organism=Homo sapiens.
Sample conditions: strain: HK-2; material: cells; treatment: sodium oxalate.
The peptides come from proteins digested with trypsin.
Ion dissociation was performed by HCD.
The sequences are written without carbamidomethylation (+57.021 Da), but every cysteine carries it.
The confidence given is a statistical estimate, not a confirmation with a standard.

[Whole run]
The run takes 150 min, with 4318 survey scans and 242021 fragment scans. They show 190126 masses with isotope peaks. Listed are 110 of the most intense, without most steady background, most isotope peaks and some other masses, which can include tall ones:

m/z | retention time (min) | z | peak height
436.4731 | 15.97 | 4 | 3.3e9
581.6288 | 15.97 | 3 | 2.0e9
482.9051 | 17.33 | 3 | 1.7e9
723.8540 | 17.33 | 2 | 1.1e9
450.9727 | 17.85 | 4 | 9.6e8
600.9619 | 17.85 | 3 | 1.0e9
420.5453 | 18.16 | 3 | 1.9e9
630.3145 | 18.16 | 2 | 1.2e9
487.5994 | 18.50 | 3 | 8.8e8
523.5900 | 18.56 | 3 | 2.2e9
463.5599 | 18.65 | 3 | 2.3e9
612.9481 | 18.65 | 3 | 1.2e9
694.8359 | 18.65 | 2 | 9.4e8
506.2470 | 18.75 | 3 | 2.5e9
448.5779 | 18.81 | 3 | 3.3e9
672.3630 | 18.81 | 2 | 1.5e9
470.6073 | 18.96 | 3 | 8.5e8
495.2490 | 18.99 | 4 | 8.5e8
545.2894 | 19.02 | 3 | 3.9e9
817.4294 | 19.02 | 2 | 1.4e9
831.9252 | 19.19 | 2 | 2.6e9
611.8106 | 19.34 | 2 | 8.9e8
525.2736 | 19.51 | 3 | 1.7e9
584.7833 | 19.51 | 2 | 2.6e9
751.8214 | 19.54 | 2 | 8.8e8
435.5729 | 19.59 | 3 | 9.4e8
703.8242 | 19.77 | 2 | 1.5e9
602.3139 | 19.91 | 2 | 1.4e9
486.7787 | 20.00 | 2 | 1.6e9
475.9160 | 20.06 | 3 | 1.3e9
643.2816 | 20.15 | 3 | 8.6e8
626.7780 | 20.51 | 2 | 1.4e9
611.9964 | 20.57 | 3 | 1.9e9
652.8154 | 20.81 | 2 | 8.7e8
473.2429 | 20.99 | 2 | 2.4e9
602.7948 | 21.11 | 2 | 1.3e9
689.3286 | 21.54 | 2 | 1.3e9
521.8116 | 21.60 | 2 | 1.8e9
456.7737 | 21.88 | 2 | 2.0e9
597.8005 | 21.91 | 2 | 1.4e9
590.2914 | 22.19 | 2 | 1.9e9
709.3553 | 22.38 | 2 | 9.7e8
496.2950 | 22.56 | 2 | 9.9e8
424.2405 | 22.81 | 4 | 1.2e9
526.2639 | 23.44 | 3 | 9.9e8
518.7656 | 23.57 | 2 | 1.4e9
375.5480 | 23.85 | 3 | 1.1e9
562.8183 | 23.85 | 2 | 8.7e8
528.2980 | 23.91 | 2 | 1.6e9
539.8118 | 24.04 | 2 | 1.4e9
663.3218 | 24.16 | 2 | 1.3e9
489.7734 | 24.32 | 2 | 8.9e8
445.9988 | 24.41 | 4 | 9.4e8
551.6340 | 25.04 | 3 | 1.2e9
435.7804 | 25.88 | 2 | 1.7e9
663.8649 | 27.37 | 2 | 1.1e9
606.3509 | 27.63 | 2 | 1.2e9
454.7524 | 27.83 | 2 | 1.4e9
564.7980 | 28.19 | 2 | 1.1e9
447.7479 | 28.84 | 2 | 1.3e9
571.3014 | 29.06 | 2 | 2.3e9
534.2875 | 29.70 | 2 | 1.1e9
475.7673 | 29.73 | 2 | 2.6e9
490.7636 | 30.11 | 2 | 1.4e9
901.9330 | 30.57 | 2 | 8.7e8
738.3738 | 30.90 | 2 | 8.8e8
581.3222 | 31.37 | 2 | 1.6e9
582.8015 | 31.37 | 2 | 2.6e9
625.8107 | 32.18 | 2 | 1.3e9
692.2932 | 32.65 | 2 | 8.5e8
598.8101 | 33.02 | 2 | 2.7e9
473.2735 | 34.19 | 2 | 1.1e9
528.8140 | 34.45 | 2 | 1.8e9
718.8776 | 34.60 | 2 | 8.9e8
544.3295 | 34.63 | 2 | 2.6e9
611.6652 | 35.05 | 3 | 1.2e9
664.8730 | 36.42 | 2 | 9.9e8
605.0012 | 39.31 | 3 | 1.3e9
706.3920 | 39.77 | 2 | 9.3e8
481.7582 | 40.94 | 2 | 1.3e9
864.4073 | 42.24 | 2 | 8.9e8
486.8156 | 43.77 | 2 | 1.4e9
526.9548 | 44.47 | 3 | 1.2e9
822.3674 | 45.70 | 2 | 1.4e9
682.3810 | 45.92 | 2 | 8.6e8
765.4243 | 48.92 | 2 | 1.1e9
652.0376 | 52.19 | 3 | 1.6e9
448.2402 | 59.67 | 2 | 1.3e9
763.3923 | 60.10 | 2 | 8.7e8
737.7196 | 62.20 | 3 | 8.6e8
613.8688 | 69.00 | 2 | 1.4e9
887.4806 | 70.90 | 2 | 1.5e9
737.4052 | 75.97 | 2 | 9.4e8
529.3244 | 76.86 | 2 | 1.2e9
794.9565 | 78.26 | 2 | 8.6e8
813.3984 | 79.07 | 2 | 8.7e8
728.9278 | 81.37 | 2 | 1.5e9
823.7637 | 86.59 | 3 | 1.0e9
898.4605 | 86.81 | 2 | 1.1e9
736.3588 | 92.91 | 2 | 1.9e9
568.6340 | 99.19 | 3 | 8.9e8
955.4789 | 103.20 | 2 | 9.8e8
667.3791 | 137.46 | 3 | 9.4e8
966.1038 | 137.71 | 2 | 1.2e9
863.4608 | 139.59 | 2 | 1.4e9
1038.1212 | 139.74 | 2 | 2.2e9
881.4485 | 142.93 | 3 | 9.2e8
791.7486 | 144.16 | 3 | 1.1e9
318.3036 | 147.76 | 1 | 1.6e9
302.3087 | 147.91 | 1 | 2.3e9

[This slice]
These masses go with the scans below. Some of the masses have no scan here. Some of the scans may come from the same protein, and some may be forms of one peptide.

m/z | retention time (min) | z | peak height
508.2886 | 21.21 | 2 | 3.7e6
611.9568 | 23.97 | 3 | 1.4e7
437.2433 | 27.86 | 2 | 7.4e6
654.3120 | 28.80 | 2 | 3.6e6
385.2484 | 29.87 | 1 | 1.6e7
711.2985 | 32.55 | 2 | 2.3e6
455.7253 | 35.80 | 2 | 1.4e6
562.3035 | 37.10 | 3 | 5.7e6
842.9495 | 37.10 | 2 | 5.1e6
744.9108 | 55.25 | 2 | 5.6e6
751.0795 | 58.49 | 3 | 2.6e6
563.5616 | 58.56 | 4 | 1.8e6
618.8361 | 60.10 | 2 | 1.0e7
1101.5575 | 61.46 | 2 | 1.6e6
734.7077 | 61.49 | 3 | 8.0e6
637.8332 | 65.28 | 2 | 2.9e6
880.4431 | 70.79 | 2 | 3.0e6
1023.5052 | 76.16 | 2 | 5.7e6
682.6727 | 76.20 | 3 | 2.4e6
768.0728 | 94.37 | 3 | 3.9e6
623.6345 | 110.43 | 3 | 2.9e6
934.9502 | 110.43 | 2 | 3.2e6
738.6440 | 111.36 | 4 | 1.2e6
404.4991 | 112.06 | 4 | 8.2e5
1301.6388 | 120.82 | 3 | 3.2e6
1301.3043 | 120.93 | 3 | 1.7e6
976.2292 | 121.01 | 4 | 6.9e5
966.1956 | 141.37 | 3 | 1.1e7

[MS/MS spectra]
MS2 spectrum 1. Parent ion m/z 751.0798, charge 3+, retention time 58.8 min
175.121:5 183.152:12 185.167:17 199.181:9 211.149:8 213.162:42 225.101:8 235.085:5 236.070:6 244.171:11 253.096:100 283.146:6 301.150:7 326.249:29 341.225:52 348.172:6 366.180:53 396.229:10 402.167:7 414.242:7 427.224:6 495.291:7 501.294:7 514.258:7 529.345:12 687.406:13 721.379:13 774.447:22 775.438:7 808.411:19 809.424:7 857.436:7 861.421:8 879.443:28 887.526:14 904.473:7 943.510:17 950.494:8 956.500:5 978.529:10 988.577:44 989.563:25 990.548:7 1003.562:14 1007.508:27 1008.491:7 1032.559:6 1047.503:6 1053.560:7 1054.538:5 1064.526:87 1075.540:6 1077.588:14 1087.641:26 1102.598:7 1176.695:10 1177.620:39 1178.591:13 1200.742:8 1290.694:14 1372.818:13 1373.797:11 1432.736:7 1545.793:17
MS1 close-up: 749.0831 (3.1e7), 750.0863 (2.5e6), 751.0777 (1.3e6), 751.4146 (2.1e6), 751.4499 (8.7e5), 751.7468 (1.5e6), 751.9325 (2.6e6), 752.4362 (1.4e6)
Marked peaks:
- 244.171: y2
- 341.225: y3
- 978.529: y8
- 1077.588: y9
- 943.510: y17 2+
- 253.096: b2
- 366.180: b3
- 879.443: b8
- 1075.540: b10
- 235.085: b2-H2O
- 348.172: b3-H2O
- 861.421: b8-H2O
- 225.101: a2
- 427.224: internal PITD
- 514.258: internal PITDS
Sequences that fit:
  DHIPITDSPVVVQQHMLPPK: probable

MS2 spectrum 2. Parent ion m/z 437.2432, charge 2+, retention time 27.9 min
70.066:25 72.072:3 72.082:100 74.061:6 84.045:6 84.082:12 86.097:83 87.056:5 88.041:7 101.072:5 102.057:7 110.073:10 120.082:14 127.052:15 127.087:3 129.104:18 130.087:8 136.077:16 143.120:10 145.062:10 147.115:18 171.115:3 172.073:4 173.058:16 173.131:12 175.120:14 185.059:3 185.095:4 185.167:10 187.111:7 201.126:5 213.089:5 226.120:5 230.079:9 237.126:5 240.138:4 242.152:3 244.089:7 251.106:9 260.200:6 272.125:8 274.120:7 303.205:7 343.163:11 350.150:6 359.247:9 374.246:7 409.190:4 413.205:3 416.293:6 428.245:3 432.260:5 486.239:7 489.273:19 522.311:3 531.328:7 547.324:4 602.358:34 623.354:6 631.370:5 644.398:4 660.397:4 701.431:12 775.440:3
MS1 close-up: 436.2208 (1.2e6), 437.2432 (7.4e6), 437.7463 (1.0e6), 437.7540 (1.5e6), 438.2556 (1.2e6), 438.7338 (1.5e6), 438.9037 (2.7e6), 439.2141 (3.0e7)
Marked peaks:
- 147.115: y1
- 260.200: y2
- 374.246: y3
- 489.273: y4
- 602.358: y5
- 701.431: y6
- 173.058: b2
- 272.125: b3
- 129.104: y1-H2O
- 130.087: y1-NH3
- 145.062: a2
- 230.079: internal DN
- 343.163: internal LDN
- 72.082: Imm-V
- 84.082: Imm-K-NH3
- 86.097: Imm-L/I
- 87.056: Imm-N
- 88.041: Imm-D
Sequences that fit:
  GDVLDNLK: secure

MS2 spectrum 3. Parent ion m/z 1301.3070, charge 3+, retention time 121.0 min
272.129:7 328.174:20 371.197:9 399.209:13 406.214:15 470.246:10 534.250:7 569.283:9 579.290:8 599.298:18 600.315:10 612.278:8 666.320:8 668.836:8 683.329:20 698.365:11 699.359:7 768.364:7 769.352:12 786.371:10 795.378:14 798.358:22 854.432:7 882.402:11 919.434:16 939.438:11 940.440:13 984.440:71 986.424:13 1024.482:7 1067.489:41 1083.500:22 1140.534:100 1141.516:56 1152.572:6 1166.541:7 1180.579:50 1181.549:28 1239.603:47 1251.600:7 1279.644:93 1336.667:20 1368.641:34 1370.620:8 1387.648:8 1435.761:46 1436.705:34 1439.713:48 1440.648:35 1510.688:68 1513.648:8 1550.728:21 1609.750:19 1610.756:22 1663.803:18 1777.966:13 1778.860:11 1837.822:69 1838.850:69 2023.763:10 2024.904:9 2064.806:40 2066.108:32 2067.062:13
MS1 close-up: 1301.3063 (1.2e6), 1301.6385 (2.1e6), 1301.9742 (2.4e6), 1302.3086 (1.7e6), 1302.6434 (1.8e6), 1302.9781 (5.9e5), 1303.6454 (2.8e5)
Marked peaks:
- 406.214: y3
- 569.283: y4
- 683.329: y5
- 798.358: y6
- 984.440: y7
- 1083.500: y8
- 1140.534: y9
- 1239.603: y10
- 1368.641: y11
- 1510.688: y13
- 1609.750: y14
- 919.434: y16 2+
- 579.290: b5
- 666.320: b6
- 795.378: b7
- 882.402: b8
- 939.438: b9
- 1067.489: b10
- 534.250: b10 2+
- 1180.579: b11
- 1279.644: b12
- 1336.667: b13
- 668.836: b13 2+
- 1435.761: b14
- 1550.728: b15
- 1663.803: b16
- 1024.482: b20-NH3 2+
- 1152.572: a11
- 272.129: internal GVD
- 328.174: internal PMV
- 371.197: internal VGVD
- 399.209: internal PMVA
- 470.246: internal PMVAA
- 940.440: b9 13C
- 1610.756: y14 13C
Sequences that fit:
  IQAEHSESGQLVGVDLNTGEPMVAAEVGVWDNYCVK: secure

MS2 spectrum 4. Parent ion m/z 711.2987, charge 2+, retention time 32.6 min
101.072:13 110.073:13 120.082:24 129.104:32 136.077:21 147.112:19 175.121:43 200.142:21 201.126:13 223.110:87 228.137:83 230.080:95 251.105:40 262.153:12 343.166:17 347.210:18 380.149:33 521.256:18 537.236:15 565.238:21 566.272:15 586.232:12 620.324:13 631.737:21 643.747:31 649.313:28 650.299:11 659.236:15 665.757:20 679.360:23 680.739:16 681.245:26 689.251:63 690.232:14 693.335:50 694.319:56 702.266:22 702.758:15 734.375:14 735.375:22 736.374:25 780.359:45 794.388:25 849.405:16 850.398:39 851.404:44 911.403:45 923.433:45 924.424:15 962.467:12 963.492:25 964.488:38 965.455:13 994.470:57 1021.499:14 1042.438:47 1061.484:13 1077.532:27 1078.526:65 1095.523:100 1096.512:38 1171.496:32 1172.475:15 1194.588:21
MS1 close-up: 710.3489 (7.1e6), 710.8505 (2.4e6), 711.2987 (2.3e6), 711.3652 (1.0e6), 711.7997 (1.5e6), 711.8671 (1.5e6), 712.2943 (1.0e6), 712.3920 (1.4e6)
Marked peaks:
- 175.121: y1
- 262.153: y2
- 521.256: y4
- 649.313: y5
- 780.359: y6
- 911.403: y7
- 1042.438: y8
- 1171.496: y9
- 251.105: b2
- 380.149: b3
- 223.110: a2
- 101.072: Imm-Q
- 136.077: Imm-Y
Sequences that fit:
  SYEMMMQCVSR: secure

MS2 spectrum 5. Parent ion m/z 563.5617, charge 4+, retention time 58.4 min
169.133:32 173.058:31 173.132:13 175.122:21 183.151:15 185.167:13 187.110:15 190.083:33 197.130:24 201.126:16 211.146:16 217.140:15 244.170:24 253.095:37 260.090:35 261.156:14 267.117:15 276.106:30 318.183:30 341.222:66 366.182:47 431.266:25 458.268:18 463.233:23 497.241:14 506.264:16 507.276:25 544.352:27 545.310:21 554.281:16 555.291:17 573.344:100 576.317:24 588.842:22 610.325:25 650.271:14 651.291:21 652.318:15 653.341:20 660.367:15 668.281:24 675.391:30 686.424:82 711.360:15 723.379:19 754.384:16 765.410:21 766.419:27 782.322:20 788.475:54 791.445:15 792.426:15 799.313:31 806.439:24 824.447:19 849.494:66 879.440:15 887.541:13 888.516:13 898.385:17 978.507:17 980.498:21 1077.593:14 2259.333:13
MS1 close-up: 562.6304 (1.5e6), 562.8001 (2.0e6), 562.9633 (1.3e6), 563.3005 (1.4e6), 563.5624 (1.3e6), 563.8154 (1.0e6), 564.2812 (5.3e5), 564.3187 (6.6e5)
Same neutral mass as scan 1, at another charge and at about the same time. The peaks in common include that scan's b2, b3, b8, y2, y3 and y9.
Marked peaks:
- 244.170: y2
- 341.222: y3
- 1077.593: y9
- 588.842: y10 2+
- 458.268: y12 3+
- 253.095: b2
- 366.182: b3
- 463.233: b4
- 576.317: b5
- 879.440: b8
- 765.410: b14 2+
Sequences that fit:
  DHIPITDSPVVVQQHMLPPK: secure

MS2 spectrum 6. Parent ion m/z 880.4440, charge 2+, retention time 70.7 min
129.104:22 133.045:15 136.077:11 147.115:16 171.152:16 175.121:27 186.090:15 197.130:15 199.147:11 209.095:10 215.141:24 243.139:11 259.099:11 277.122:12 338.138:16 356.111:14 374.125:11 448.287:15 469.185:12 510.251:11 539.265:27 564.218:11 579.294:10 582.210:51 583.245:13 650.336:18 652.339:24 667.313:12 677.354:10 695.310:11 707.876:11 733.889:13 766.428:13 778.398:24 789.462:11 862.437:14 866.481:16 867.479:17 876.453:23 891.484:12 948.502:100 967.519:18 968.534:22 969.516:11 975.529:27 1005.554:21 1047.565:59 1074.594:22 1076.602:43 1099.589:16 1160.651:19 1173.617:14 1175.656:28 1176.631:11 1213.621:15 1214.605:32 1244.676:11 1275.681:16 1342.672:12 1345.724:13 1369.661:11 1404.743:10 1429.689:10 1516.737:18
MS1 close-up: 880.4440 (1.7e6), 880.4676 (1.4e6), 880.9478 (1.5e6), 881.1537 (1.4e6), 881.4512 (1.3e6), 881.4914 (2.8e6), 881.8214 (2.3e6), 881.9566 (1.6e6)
Marked peaks:
- 175.121: y1
- 579.294: y4
- 650.336: y5
- 778.398: y6
- 891.484: y7
- 948.502: y8
- 1047.565: y9
- 1160.651: y10
- 1275.681: y11
- 1404.743: y12
- 1516.737: y13-NH3
- 209.095: b2-H2O
- 338.138: b3-H2O
- 582.210: b5-H2O
- 695.310: b6-H2O
- 356.111: internal EED-H2O
- 374.125: internal EED
Sequences that fit:
  EPEEDIVGLQAFQER: secure

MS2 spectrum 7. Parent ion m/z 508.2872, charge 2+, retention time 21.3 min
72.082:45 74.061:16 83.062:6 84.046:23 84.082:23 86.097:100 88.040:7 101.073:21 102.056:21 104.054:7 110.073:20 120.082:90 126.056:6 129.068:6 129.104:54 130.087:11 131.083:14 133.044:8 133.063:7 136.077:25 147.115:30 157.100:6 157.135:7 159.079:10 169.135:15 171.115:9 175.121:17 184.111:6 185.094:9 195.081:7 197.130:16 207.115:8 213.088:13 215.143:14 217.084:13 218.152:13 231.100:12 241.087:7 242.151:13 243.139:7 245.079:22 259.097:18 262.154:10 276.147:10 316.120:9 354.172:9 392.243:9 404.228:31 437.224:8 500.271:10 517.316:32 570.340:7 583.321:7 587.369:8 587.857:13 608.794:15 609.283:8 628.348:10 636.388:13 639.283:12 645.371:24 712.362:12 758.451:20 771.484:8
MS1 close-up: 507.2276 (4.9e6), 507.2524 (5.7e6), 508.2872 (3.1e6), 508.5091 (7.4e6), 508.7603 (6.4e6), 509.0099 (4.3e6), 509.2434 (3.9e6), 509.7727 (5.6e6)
Marked peaks: no assignments
Sequences that fit: unknown

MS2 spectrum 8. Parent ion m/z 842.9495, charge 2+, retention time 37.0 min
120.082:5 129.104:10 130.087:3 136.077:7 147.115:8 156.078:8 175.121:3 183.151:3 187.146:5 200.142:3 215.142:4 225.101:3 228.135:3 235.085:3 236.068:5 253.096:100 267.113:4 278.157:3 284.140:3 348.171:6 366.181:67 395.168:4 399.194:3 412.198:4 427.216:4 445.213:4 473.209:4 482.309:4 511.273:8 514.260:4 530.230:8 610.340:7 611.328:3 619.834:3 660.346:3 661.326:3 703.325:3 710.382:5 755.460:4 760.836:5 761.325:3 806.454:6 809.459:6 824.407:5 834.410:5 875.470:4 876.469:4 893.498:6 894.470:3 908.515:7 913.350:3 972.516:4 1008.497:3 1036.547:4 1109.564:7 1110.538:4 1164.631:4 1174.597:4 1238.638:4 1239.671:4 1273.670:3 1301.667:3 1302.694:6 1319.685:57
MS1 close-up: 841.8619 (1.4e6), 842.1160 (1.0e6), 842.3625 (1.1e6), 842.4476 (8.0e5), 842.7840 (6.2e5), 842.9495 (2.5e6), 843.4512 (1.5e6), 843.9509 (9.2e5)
Compared with scan 1, this peptide measures about 566.33 Da lighter. Shared peaks include that scan's b2 and b3. Moved by the same mass, divided by the ion's charge: scan 1's y8 to 412.198 (y3 here), y17 2+ to 660.346 (y12 2+ here).
Marked peaks:
- 156.078: y1
- 284.140: y2
- 412.198: y3
- 511.273: y4
- 610.340: y5
- 806.454: y7
- 893.498: y8
- 1008.497: y9
- 1109.564: y10
- 1319.685: y12
- 660.346: y12 2+
- 253.096: b2
- 366.181: b3
- 1174.597: b11
- 1273.670: b12
- 267.113: y2-NH3
- 395.168: y3-NH3
- 875.470: y8-H2O
- 876.469: y8-NH3
- 1301.667: y12-H2O
- 1302.694: y12-NH3
- 235.085: b2-H2O
- 348.171: b3-H2O
- 445.213: b4-H2O
- 225.101: a2
- 834.410: precursor-NH3 2+
- 187.146: internal IT-CO
- 200.142: internal VQ-CO
- 215.142: internal IT
- 228.135: internal VQ
Sequences that fit:
  DHIPITDSPVVVQQH: secure

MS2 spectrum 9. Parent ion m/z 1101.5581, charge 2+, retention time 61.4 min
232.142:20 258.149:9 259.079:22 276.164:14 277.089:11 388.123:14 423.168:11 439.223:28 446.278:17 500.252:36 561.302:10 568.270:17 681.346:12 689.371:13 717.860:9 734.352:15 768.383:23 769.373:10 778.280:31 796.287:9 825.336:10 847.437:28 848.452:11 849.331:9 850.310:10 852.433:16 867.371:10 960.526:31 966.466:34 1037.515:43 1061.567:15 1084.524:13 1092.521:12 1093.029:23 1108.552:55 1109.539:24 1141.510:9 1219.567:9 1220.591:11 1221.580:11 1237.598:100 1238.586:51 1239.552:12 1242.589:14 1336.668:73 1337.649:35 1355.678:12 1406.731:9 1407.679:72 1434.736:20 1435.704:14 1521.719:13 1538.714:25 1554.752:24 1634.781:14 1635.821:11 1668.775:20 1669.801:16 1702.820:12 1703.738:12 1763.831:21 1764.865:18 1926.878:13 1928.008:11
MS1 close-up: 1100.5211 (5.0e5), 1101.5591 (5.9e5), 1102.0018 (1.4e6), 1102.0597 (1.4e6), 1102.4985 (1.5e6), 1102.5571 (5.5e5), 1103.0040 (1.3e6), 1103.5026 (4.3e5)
Marked peaks:
- 439.223: y3
- 568.270: y4
- 681.346: y5
- 768.383: y6
- 1141.510: y9
- 1242.589: y10
- 1355.678: y11
- 1702.820: y14
- 500.252: b4
- 734.352: b6
- 847.437: b7
- 960.526: b8
- 1061.567: b9
- 1221.580: b10
- 1434.736: b12
- 717.860: b12 2+
- 1521.719: b13
- 1763.831: b15
- 258.149: y2-H2O
- 1337.649: y11-H2O
- 1092.521: precursor-H2O 2+
- 1093.029: precursor-NH3 2+
Sequences that fit:
  RVEDAYILTCNVSLEYEK: secure

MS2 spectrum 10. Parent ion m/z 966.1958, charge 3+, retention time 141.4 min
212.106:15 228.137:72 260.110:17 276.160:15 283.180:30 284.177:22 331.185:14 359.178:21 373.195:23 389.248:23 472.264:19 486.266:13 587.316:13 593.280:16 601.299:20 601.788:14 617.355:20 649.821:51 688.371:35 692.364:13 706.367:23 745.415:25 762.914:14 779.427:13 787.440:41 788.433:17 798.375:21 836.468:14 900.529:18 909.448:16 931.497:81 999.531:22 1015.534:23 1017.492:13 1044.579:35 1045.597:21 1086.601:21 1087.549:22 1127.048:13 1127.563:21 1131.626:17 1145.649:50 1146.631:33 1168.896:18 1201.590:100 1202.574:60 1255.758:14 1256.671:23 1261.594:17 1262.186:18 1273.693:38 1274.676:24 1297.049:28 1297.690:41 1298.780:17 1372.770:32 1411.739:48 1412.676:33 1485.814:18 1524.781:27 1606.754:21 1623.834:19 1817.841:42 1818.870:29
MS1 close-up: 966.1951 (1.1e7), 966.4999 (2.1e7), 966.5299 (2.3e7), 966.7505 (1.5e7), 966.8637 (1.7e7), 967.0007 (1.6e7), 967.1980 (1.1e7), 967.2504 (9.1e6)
Marked peaks:
- 276.160: y2
- 389.248: y3
- 617.355: y5
- 745.415: y6
- 931.497: y7
- 1044.579: y8
- 1145.649: y9
- 1273.693: y10
- 1372.770: y11
- 1485.814: y12
- 779.427: b7
- 836.468: b8
- 999.531: b9
- 1201.590: b11
- 601.299: b11 2+
- 649.821: b12 2+
- 1411.739: b13
- 706.367: b13 2+
- 1524.781: b14
- 762.914: b14 2+
- 1623.834: b15
- 1256.671: y10-NH3
Sequences that fit:
  LAIIHCAGYSDPILVQTLWQDIIEK: probable

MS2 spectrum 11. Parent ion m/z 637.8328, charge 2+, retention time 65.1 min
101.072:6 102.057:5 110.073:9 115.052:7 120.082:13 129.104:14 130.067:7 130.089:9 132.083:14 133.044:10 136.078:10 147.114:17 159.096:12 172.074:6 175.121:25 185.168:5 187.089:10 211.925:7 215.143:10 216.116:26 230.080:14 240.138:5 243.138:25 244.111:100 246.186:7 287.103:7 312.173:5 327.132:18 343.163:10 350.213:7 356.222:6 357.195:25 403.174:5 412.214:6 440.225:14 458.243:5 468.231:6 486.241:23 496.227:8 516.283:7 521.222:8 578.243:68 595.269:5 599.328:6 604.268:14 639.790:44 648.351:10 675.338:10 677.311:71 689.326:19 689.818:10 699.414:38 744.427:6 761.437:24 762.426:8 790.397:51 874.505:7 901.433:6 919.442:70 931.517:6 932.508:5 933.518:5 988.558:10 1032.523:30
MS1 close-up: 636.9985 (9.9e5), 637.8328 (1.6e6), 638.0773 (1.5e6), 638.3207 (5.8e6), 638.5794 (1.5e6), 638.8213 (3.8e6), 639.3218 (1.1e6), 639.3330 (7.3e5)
Marked peaks:
- 147.114: y1
- 246.186: y2
- 648.351: y5
- 761.437: y6
- 874.505: y7
- 931.517: y8
- 988.558: y9
- 115.052: b2
- 172.074: b3
- 287.103: b4
- 129.104: y1-H2O
- 130.089: y1-NH3
- 496.227: b7-H2O
- 102.057: Imm-E
- 133.044: Imm-C(cam)
Sequences that fit:
  GGGDGGILCEIVK: probable

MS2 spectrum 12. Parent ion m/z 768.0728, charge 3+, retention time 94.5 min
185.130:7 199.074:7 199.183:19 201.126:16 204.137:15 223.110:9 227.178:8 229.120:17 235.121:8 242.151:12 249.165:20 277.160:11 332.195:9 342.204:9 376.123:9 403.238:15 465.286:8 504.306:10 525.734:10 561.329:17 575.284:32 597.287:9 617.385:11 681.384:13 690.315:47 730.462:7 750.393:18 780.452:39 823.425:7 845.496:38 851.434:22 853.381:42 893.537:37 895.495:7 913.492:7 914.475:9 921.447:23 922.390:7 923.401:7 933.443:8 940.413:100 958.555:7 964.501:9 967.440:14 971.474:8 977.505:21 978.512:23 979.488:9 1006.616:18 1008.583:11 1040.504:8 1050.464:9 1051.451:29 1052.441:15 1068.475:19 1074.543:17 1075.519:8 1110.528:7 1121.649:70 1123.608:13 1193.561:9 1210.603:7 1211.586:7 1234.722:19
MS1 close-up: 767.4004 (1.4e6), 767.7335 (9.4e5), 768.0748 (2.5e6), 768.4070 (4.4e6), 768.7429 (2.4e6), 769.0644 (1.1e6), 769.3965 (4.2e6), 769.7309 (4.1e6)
Marked peaks:
- 204.137: y2
- 332.195: y3
- 403.238: y4
- 575.284: y6
- 690.315: y7
- 853.381: y8
- 940.413: y9
- 1068.475: y10
- 277.160: b2
- 681.384: b6
- 780.452: b7
- 893.537: b8
- 1006.616: b9
- 1121.649: b10
- 561.329: b10 2+
- 1050.464: y10-H2O
- 1051.451: y10-NH3
- 525.734: y10-H2O 2+
- 977.505: b18-NH3 2+
- 249.165: a2
- 199.183: internal LL-CO
- 201.126: internal LD-CO
- 227.178: internal LL
- 229.120: internal LD
- 235.121: internal PH
- 242.151: internal LQ
- 342.204: internal LLD
- 617.385: internal PHGLVL
Sequences that fit:
  IYPHGLVLLDLQSYDGDAQGK: secure

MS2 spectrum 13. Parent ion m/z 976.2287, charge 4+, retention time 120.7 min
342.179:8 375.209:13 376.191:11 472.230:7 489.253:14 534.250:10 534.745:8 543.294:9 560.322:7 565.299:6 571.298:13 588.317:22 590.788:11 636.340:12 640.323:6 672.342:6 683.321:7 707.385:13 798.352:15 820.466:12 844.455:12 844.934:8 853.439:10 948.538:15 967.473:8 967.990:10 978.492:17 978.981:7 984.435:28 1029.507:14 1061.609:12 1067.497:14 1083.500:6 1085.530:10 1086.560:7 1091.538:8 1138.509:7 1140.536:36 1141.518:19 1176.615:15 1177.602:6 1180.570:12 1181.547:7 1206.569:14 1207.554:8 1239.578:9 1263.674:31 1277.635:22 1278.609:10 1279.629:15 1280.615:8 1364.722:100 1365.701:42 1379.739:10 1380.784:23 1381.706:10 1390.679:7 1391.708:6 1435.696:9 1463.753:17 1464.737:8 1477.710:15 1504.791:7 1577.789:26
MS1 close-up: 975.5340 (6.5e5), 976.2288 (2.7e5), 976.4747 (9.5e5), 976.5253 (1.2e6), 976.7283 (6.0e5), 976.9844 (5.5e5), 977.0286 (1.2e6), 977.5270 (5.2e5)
The same neutral mass as scan 3, at another charge and at about the same time. Shared peaks include scan 3's b11, b12, y5, y6, y7, y8, y9 and y10.
Marked peaks:
- 683.321: y5
- 798.352: y6
- 984.435: y7
- 1083.500: y8
- 1140.536: y9
- 1239.578: y10
- 1067.497: b10
- 534.250: b10 2+
- 1180.570: b11
- 590.788: b11 2+
- 1279.629: b12
- 640.323: b12 2+
- 1381.706: b27 2+
Sequences that fit:
  IQAEHSESGQLVGVDLNTGEPMVAAEVGVWDNYCVK: probable
Likely also present: FVQNVTSDLQLAAEFAAK [z=2] - b4 489.253, y5 565.299, b5 588.317, y6 636.340, y8 820.466, y10 1061.609, y12 1263.674, y13 1364.722

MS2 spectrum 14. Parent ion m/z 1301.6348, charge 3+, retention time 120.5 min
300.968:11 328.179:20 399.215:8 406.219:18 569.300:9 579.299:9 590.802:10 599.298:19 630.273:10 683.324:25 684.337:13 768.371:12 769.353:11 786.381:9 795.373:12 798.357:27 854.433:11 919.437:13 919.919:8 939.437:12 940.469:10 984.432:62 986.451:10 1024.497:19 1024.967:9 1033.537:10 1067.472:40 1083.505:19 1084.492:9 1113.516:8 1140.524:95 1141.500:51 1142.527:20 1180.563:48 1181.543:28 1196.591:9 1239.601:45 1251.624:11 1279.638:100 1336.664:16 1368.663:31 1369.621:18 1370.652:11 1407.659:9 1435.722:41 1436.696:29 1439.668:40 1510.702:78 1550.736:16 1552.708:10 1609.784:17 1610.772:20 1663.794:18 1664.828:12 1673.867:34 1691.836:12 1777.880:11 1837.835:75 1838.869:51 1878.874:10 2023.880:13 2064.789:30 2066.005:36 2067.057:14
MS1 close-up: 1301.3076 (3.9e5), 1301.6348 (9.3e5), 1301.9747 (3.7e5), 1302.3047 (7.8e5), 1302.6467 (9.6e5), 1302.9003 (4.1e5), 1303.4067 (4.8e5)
Marked peaks:
- 406.219: y3
- 683.324: y5
- 798.357: y6
- 984.432: y7
- 1083.505: y8
- 1140.524: y9
- 1239.601: y10
- 1368.663: y11
- 1439.668: y12
- 1510.702: y13
- 1609.784: y14
- 1837.835: y16
- 919.437: y16 2+
- 579.299: b5
- 795.373: b7
- 939.437: b9
- 1067.472: b10
- 1180.563: b11
- 1279.638: b12
- 1336.664: b13
- 1435.722: b14
- 1550.736: b15
- 1777.880: b17
- 1196.591: b23 2+
- 1024.497: b20-NH3 2+
Sequences that fit:
  IQAEHSESGQLVGVDLNTGEPMVAAEVGVWDNYCVK selected as M+1: favoured
  IQAEHSESGQLVGVDLN[Deamidated]TGEPMVAAEVGVWDNYCVK: outside chance
The 1 Da shift has two readings: isotope or deamidation.

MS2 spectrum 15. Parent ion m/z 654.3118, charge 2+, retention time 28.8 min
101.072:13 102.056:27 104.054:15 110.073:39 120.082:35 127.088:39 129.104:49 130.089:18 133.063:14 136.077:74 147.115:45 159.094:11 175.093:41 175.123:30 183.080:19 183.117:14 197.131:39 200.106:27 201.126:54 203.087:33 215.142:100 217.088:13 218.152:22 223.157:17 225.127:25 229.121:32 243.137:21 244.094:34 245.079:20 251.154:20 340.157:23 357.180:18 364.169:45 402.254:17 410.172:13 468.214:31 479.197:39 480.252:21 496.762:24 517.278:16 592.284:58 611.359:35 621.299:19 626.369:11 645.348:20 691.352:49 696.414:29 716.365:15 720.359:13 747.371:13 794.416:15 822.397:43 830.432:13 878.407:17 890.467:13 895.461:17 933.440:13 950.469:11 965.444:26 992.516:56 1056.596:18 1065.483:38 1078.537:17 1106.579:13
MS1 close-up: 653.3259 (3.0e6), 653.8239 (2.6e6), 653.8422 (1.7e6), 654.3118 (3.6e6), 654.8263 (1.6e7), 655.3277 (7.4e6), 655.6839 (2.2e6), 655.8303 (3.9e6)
Marked peaks:
- 147.115: y1
- 364.169: y3
- 479.197: y4
- 592.284: y5
- 691.352: y6
- 822.397: y7
- 1065.483: y9
- 243.137: b2
- 129.104: y1-H2O
- 130.089: y1-NH3
- 225.127: b2-H2O
- 340.157: b3-H2O
- 468.214: b4-H2O
- 102.056: a1
- 215.142: a2
- 357.180: internal IDQ
- 101.072: Imm-Q
- 104.054: Imm-M
Sequences that fit:
  EIDQMVIDGCK: secure

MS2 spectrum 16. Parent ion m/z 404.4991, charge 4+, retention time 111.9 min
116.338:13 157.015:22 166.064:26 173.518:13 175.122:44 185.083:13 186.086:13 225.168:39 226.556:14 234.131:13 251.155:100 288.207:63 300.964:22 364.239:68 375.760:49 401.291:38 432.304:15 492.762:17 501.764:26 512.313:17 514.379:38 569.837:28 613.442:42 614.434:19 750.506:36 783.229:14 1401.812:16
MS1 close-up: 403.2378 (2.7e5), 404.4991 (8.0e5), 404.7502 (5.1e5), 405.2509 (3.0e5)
Marked peaks:
- 175.122: y1
- 288.207: y2
- 401.291: y3
- 514.379: y4
- 613.442: y5
- 750.506: y6
- 375.760: y6 2+
- 432.304: y7 2+
- 512.313: y8 2+
- 569.837: y9 2+
- 251.155: b2
- 364.239: b3
- 501.764: b8 2+
- 492.762: b8-H2O 2+
Sequences that fit:
  LHLLDCIHVLLIR: secure

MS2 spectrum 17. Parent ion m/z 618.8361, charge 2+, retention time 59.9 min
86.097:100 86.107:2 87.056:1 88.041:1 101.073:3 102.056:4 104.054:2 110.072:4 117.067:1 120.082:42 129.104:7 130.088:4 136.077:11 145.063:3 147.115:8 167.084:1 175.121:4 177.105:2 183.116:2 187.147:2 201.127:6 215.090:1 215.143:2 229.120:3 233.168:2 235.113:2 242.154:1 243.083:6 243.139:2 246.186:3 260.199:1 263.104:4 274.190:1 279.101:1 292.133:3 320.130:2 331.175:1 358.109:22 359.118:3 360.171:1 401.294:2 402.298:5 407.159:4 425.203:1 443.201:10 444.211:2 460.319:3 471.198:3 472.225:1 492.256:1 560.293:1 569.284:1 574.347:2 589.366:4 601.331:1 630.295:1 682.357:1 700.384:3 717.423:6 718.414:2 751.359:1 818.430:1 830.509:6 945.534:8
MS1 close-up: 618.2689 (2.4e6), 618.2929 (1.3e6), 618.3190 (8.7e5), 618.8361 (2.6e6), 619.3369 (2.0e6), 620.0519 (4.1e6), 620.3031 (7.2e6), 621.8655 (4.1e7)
Marked peaks:
- 147.115: y1
- 246.186: y2
- 460.319: y4
- 589.366: y5
- 717.423: y6
- 830.509: y7
- 945.534: y8
- 145.063: b2
- 292.133: b3
- 407.159: b4
- 129.104: y1-H2O
- 130.088: y1-NH3
- 630.295: b6-H2O
- 117.067: a2
- 187.147: internal TL-CO
- 201.127: internal DL-CO
- 215.143: internal TL
- 229.120: internal DL
- 235.113: internal FD-CO
- 242.154: internal LQ
- 263.104: internal FD
- 320.130: internal GFD
- 86.097: Imm-L/I
- 88.041: Imm-D
- 101.073: Imm-Q
- 102.056: Imm-E
- 120.082: Imm-F
Sequences that fit:
  SGFDLQETLVK: secure

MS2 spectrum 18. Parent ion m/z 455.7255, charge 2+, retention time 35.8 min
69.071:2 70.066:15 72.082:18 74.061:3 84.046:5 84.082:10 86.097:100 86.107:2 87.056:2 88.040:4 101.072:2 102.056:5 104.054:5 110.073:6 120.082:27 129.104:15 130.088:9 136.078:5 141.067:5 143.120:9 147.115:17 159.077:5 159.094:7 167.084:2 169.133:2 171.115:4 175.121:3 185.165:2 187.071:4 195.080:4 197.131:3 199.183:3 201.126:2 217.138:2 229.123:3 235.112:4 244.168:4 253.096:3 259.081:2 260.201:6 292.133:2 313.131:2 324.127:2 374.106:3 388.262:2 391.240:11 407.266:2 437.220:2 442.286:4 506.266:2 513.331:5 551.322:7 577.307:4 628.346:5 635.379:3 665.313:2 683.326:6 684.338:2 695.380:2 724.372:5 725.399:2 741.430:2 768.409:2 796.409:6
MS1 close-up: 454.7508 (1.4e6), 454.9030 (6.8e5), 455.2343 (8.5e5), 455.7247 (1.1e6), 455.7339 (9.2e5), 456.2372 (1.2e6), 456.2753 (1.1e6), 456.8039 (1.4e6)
Marked peaks:
- 147.115: y1
- 391.240: y3
- 506.266: y4
- 577.307: y5
- 724.372: y6
- 187.071: b2
- 129.104: y1-H2O
- 130.088: y1-NH3
- 159.077: a2
- 70.066: Imm-P
- 84.046: Imm-E-H2O
- 84.082: Imm-K-NH3
- 88.040: Imm-D
- 102.056: Imm-E
- 120.082: Imm-F
Sequences that fit:
  GEFADPFK: secure

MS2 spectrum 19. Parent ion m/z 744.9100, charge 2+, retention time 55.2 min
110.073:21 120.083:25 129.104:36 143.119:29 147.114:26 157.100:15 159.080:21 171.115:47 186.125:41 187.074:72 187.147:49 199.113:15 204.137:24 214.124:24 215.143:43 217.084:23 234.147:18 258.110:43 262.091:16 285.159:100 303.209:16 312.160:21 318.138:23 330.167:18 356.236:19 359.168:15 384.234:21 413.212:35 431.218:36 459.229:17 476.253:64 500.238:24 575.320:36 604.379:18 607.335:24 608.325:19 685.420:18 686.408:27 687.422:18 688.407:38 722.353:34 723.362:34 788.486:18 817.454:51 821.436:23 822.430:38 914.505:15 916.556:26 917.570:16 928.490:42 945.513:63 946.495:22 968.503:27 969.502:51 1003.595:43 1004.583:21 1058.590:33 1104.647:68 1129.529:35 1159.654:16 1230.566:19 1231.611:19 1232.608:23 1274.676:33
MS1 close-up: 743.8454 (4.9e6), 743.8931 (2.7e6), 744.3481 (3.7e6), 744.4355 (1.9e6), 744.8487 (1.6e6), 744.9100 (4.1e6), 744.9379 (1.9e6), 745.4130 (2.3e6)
Marked peaks:
- 147.114: y1
- 234.147: y2
- 476.253: y4
- 575.320: y5
- 688.407: y6
- 817.454: y7
- 945.513: y8
- 1058.590: y9
- 1159.654: y10
- 1274.676: y11
- 215.143: b2
- 330.167: b3
- 431.218: b4
- 914.505: b8
- 129.104: y1-H2O
- 459.229: y4-NH3
- 928.490: y8-NH3
- 312.160: b3-H2O
- 413.212: b4-H2O
- 187.147: a2
Sequences that fit:
  ITDTLQELVNQSK: secure

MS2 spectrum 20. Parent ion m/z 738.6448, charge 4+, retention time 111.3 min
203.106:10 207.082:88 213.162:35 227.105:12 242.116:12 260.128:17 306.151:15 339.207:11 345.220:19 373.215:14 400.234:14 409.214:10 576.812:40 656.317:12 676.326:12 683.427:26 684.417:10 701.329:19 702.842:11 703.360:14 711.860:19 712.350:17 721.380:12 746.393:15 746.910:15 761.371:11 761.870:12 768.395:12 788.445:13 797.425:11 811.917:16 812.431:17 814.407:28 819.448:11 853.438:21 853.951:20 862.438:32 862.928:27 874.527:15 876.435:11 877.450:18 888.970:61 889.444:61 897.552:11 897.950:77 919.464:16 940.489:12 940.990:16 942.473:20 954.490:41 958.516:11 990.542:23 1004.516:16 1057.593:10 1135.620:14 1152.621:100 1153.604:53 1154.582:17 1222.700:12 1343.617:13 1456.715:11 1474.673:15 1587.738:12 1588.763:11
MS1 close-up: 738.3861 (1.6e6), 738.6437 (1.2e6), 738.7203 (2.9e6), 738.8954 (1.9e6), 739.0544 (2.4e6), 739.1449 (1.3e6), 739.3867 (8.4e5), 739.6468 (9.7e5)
Marked peaks:
- 701.329: y6
- 814.407: y7
- 942.473: y8
- 1152.621: y10
- 576.812: y10 2+
- 213.162: b2
- 242.116: y4-NH3 2+
- 940.489: b17-NH3 2+
- 940.990: b17-NH3 2+ 13C
Sequences that fit:
  LVMGGPQQLYHLDAYIPLQINSHESK: uncertain

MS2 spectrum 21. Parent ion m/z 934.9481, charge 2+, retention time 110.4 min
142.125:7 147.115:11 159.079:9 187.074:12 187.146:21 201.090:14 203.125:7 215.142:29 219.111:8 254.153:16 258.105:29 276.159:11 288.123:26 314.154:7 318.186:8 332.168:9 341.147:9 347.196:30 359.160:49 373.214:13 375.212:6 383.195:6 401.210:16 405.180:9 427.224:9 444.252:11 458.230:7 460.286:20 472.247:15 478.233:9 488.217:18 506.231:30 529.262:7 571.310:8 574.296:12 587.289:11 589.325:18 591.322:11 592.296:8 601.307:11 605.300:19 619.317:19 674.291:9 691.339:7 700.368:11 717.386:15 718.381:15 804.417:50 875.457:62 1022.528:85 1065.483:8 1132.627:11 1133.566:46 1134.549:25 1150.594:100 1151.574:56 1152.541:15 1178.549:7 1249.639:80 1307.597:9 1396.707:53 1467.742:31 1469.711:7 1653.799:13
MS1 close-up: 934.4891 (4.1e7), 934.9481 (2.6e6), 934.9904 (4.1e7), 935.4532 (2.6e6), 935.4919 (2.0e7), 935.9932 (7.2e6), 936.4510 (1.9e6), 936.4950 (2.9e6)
Against scan 15, the neutral mass is about 561.27 Da heavier. The peaks in common include scan 15's y1, y6 and y9. Moved by the same mass: that scan's b2 to 804.417 (b7 here).
Marked peaks:
- 147.115: y1
- 691.339: y6
- 1065.483: y9
- 1307.597: y11
- 332.168: b3
- 804.417: b7
- 1178.549: b10
- 314.154: b3-H2O
- 203.125: a2
Sequences that fit:
  MVTMVEIDQMVIDGCK: probable
Likely also present: ITGEAFVQFASQELAEK [z=2] - b2 215.142, y2 276.159, y3 347.196, b4 401.210, b5 472.247, y5 589.325, b6 619.317, y6 717.386, b7 718.381, y8 875.457, y9 1022.528, y10 1150.594

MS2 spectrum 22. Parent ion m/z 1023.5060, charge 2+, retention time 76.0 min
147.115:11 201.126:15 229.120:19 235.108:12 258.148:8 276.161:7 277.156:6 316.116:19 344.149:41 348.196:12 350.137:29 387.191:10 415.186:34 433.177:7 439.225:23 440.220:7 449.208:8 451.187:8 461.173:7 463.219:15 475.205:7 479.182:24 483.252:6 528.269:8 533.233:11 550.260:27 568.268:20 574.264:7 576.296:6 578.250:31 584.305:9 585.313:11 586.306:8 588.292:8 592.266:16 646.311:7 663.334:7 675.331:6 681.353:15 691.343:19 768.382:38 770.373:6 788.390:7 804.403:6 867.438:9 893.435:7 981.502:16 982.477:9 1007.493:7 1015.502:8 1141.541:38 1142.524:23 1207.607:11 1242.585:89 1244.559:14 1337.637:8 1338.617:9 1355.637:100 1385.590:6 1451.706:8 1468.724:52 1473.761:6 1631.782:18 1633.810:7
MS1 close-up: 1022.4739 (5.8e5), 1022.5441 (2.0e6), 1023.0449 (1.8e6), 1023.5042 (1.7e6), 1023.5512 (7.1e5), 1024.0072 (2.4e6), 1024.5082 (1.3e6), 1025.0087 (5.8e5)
Relative to scan 9, the neutral mass is about 156.10 Da lighter. Recurring here: that scan's y3, y4, y5, y6 and y10. Shifted by that mass: that scan's b4 to 344.149 (b3 here), b6 to 578.250 (b5 here), b7 to 691.343 (b6 here).
Marked peaks:
- 147.115: y1
- 276.161: y2
- 439.225: y3
- 568.268: y4
- 681.353: y5
- 768.382: y6
- 867.438: y7
- 981.502: y8
- 1141.541: y9
- 1242.585: y10
- 1355.637: y11
- 1468.724: y12
- 1631.782: y13
- 229.120: b2
- 344.149: b3
- 415.186: b4
- 578.250: b5
- 691.343: b6
- 258.148: y2-H2O
- 550.260: y4-H2O
- 663.334: y5-H2O
- 1337.637: y11-H2O
- 1338.617: y11-NH3
- 1451.706: y12-NH3
- 201.126: a2
- 387.191: a4
- 277.156: internal YI
- 316.116: internal EDA
- 348.196: internal AYI
- 350.137: internal DAY
- 475.205: internal TCNV
- 479.182: internal EDAY
Sequences that fit:
  VEDAYILTCNVSLEYEK: secure

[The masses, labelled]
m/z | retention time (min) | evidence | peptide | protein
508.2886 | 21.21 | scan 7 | unknown | -
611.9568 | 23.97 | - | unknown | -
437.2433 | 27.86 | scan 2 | GDVLDNLK | SMS
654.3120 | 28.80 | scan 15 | EIDQMVIDGCK | SMS
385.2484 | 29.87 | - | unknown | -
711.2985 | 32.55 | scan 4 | SYEMMMQCVSR | MTCH1
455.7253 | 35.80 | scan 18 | GEFADPFK | NUP155
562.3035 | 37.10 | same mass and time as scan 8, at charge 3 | DHIPITDSPVVVQQH | NUP155
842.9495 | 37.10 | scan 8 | DHIPITDSPVVVQQH | NUP155
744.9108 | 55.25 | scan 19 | ITDTLQELVNQSK | NUP155
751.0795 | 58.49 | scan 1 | DHIPITDSPVVVQQHMLPPK | NUP155
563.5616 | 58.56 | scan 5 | DHIPITDSPVVVQQHMLPPK | NUP155
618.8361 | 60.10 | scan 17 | SGFDLQETLVK | CCT6A
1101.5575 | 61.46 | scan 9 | RVEDAYILTCNVSLEYEK | CCT6A
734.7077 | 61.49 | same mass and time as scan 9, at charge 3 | RVEDAYILTCNVSLEYEK | CCT6A
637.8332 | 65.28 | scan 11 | GGGDGGILCEIVK | SMS
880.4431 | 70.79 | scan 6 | EPEEDIVGLQAFQER | NUP155
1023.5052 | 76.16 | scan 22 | VEDAYILTCNVSLEYEK | CCT6A
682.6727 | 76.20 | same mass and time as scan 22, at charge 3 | VEDAYILTCNVSLEYEK | CCT6A
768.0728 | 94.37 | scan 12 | IYPHGLVLLDLQSYDGDAQGK | SMS
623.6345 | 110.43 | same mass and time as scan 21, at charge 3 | MVTMVEIDQMVIDGCK | SMS
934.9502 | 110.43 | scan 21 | MVTMVEIDQMVIDGCK | SMS
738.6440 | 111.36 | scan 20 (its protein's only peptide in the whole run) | LVMGGPQQLYHLDAYIPLQINSHESK (uncertain) | PIH1D1, if the peptide is right (rests on one peptide)
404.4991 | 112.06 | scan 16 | LHLLDCIHVLLIR | NUP155
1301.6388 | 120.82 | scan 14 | IQAEHSESGQLVGVDLNTGEPMVAAEVGVWDNYCVK selected as M+1 (uncertain) | CCT6A
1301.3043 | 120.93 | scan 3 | IQAEHSESGQLVGVDLNTGEPMVAAEVGVWDNYCVK | CCT6A
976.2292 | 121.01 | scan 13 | IQAEHSESGQLVGVDLNTGEPMVAAEVGVWDNYCVK | CCT6A
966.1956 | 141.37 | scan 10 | LAIIHCAGYSDPILVQTLWQDIIEK | NUP155

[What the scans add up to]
- Scans 1, 5, 6, 8, 10, 16, 18 and 19: 7 peptides of Nuclear pore complex protein Nup155 (NUP155, O75694). These scans cover residues 479-498, 954-968, 975-987, 1190-1197, 1203-1227 and 1321-1333 of its 1391 residues.
- Scans 2, 11, 12, 15 and 21: 5 peptides of Spermine synthase (SMS, P52788). These scans cover residues 63-83, 198-210, 215-230 and 238-245 of its 366 residues.
- Scans 3, 9, 13, 14, 17 and 22: 4 peptides of T-complex protein 1 subunit zeta (CCT6A, P40227). These scans cover residues 224-241 and 455-501 of its 531 residues.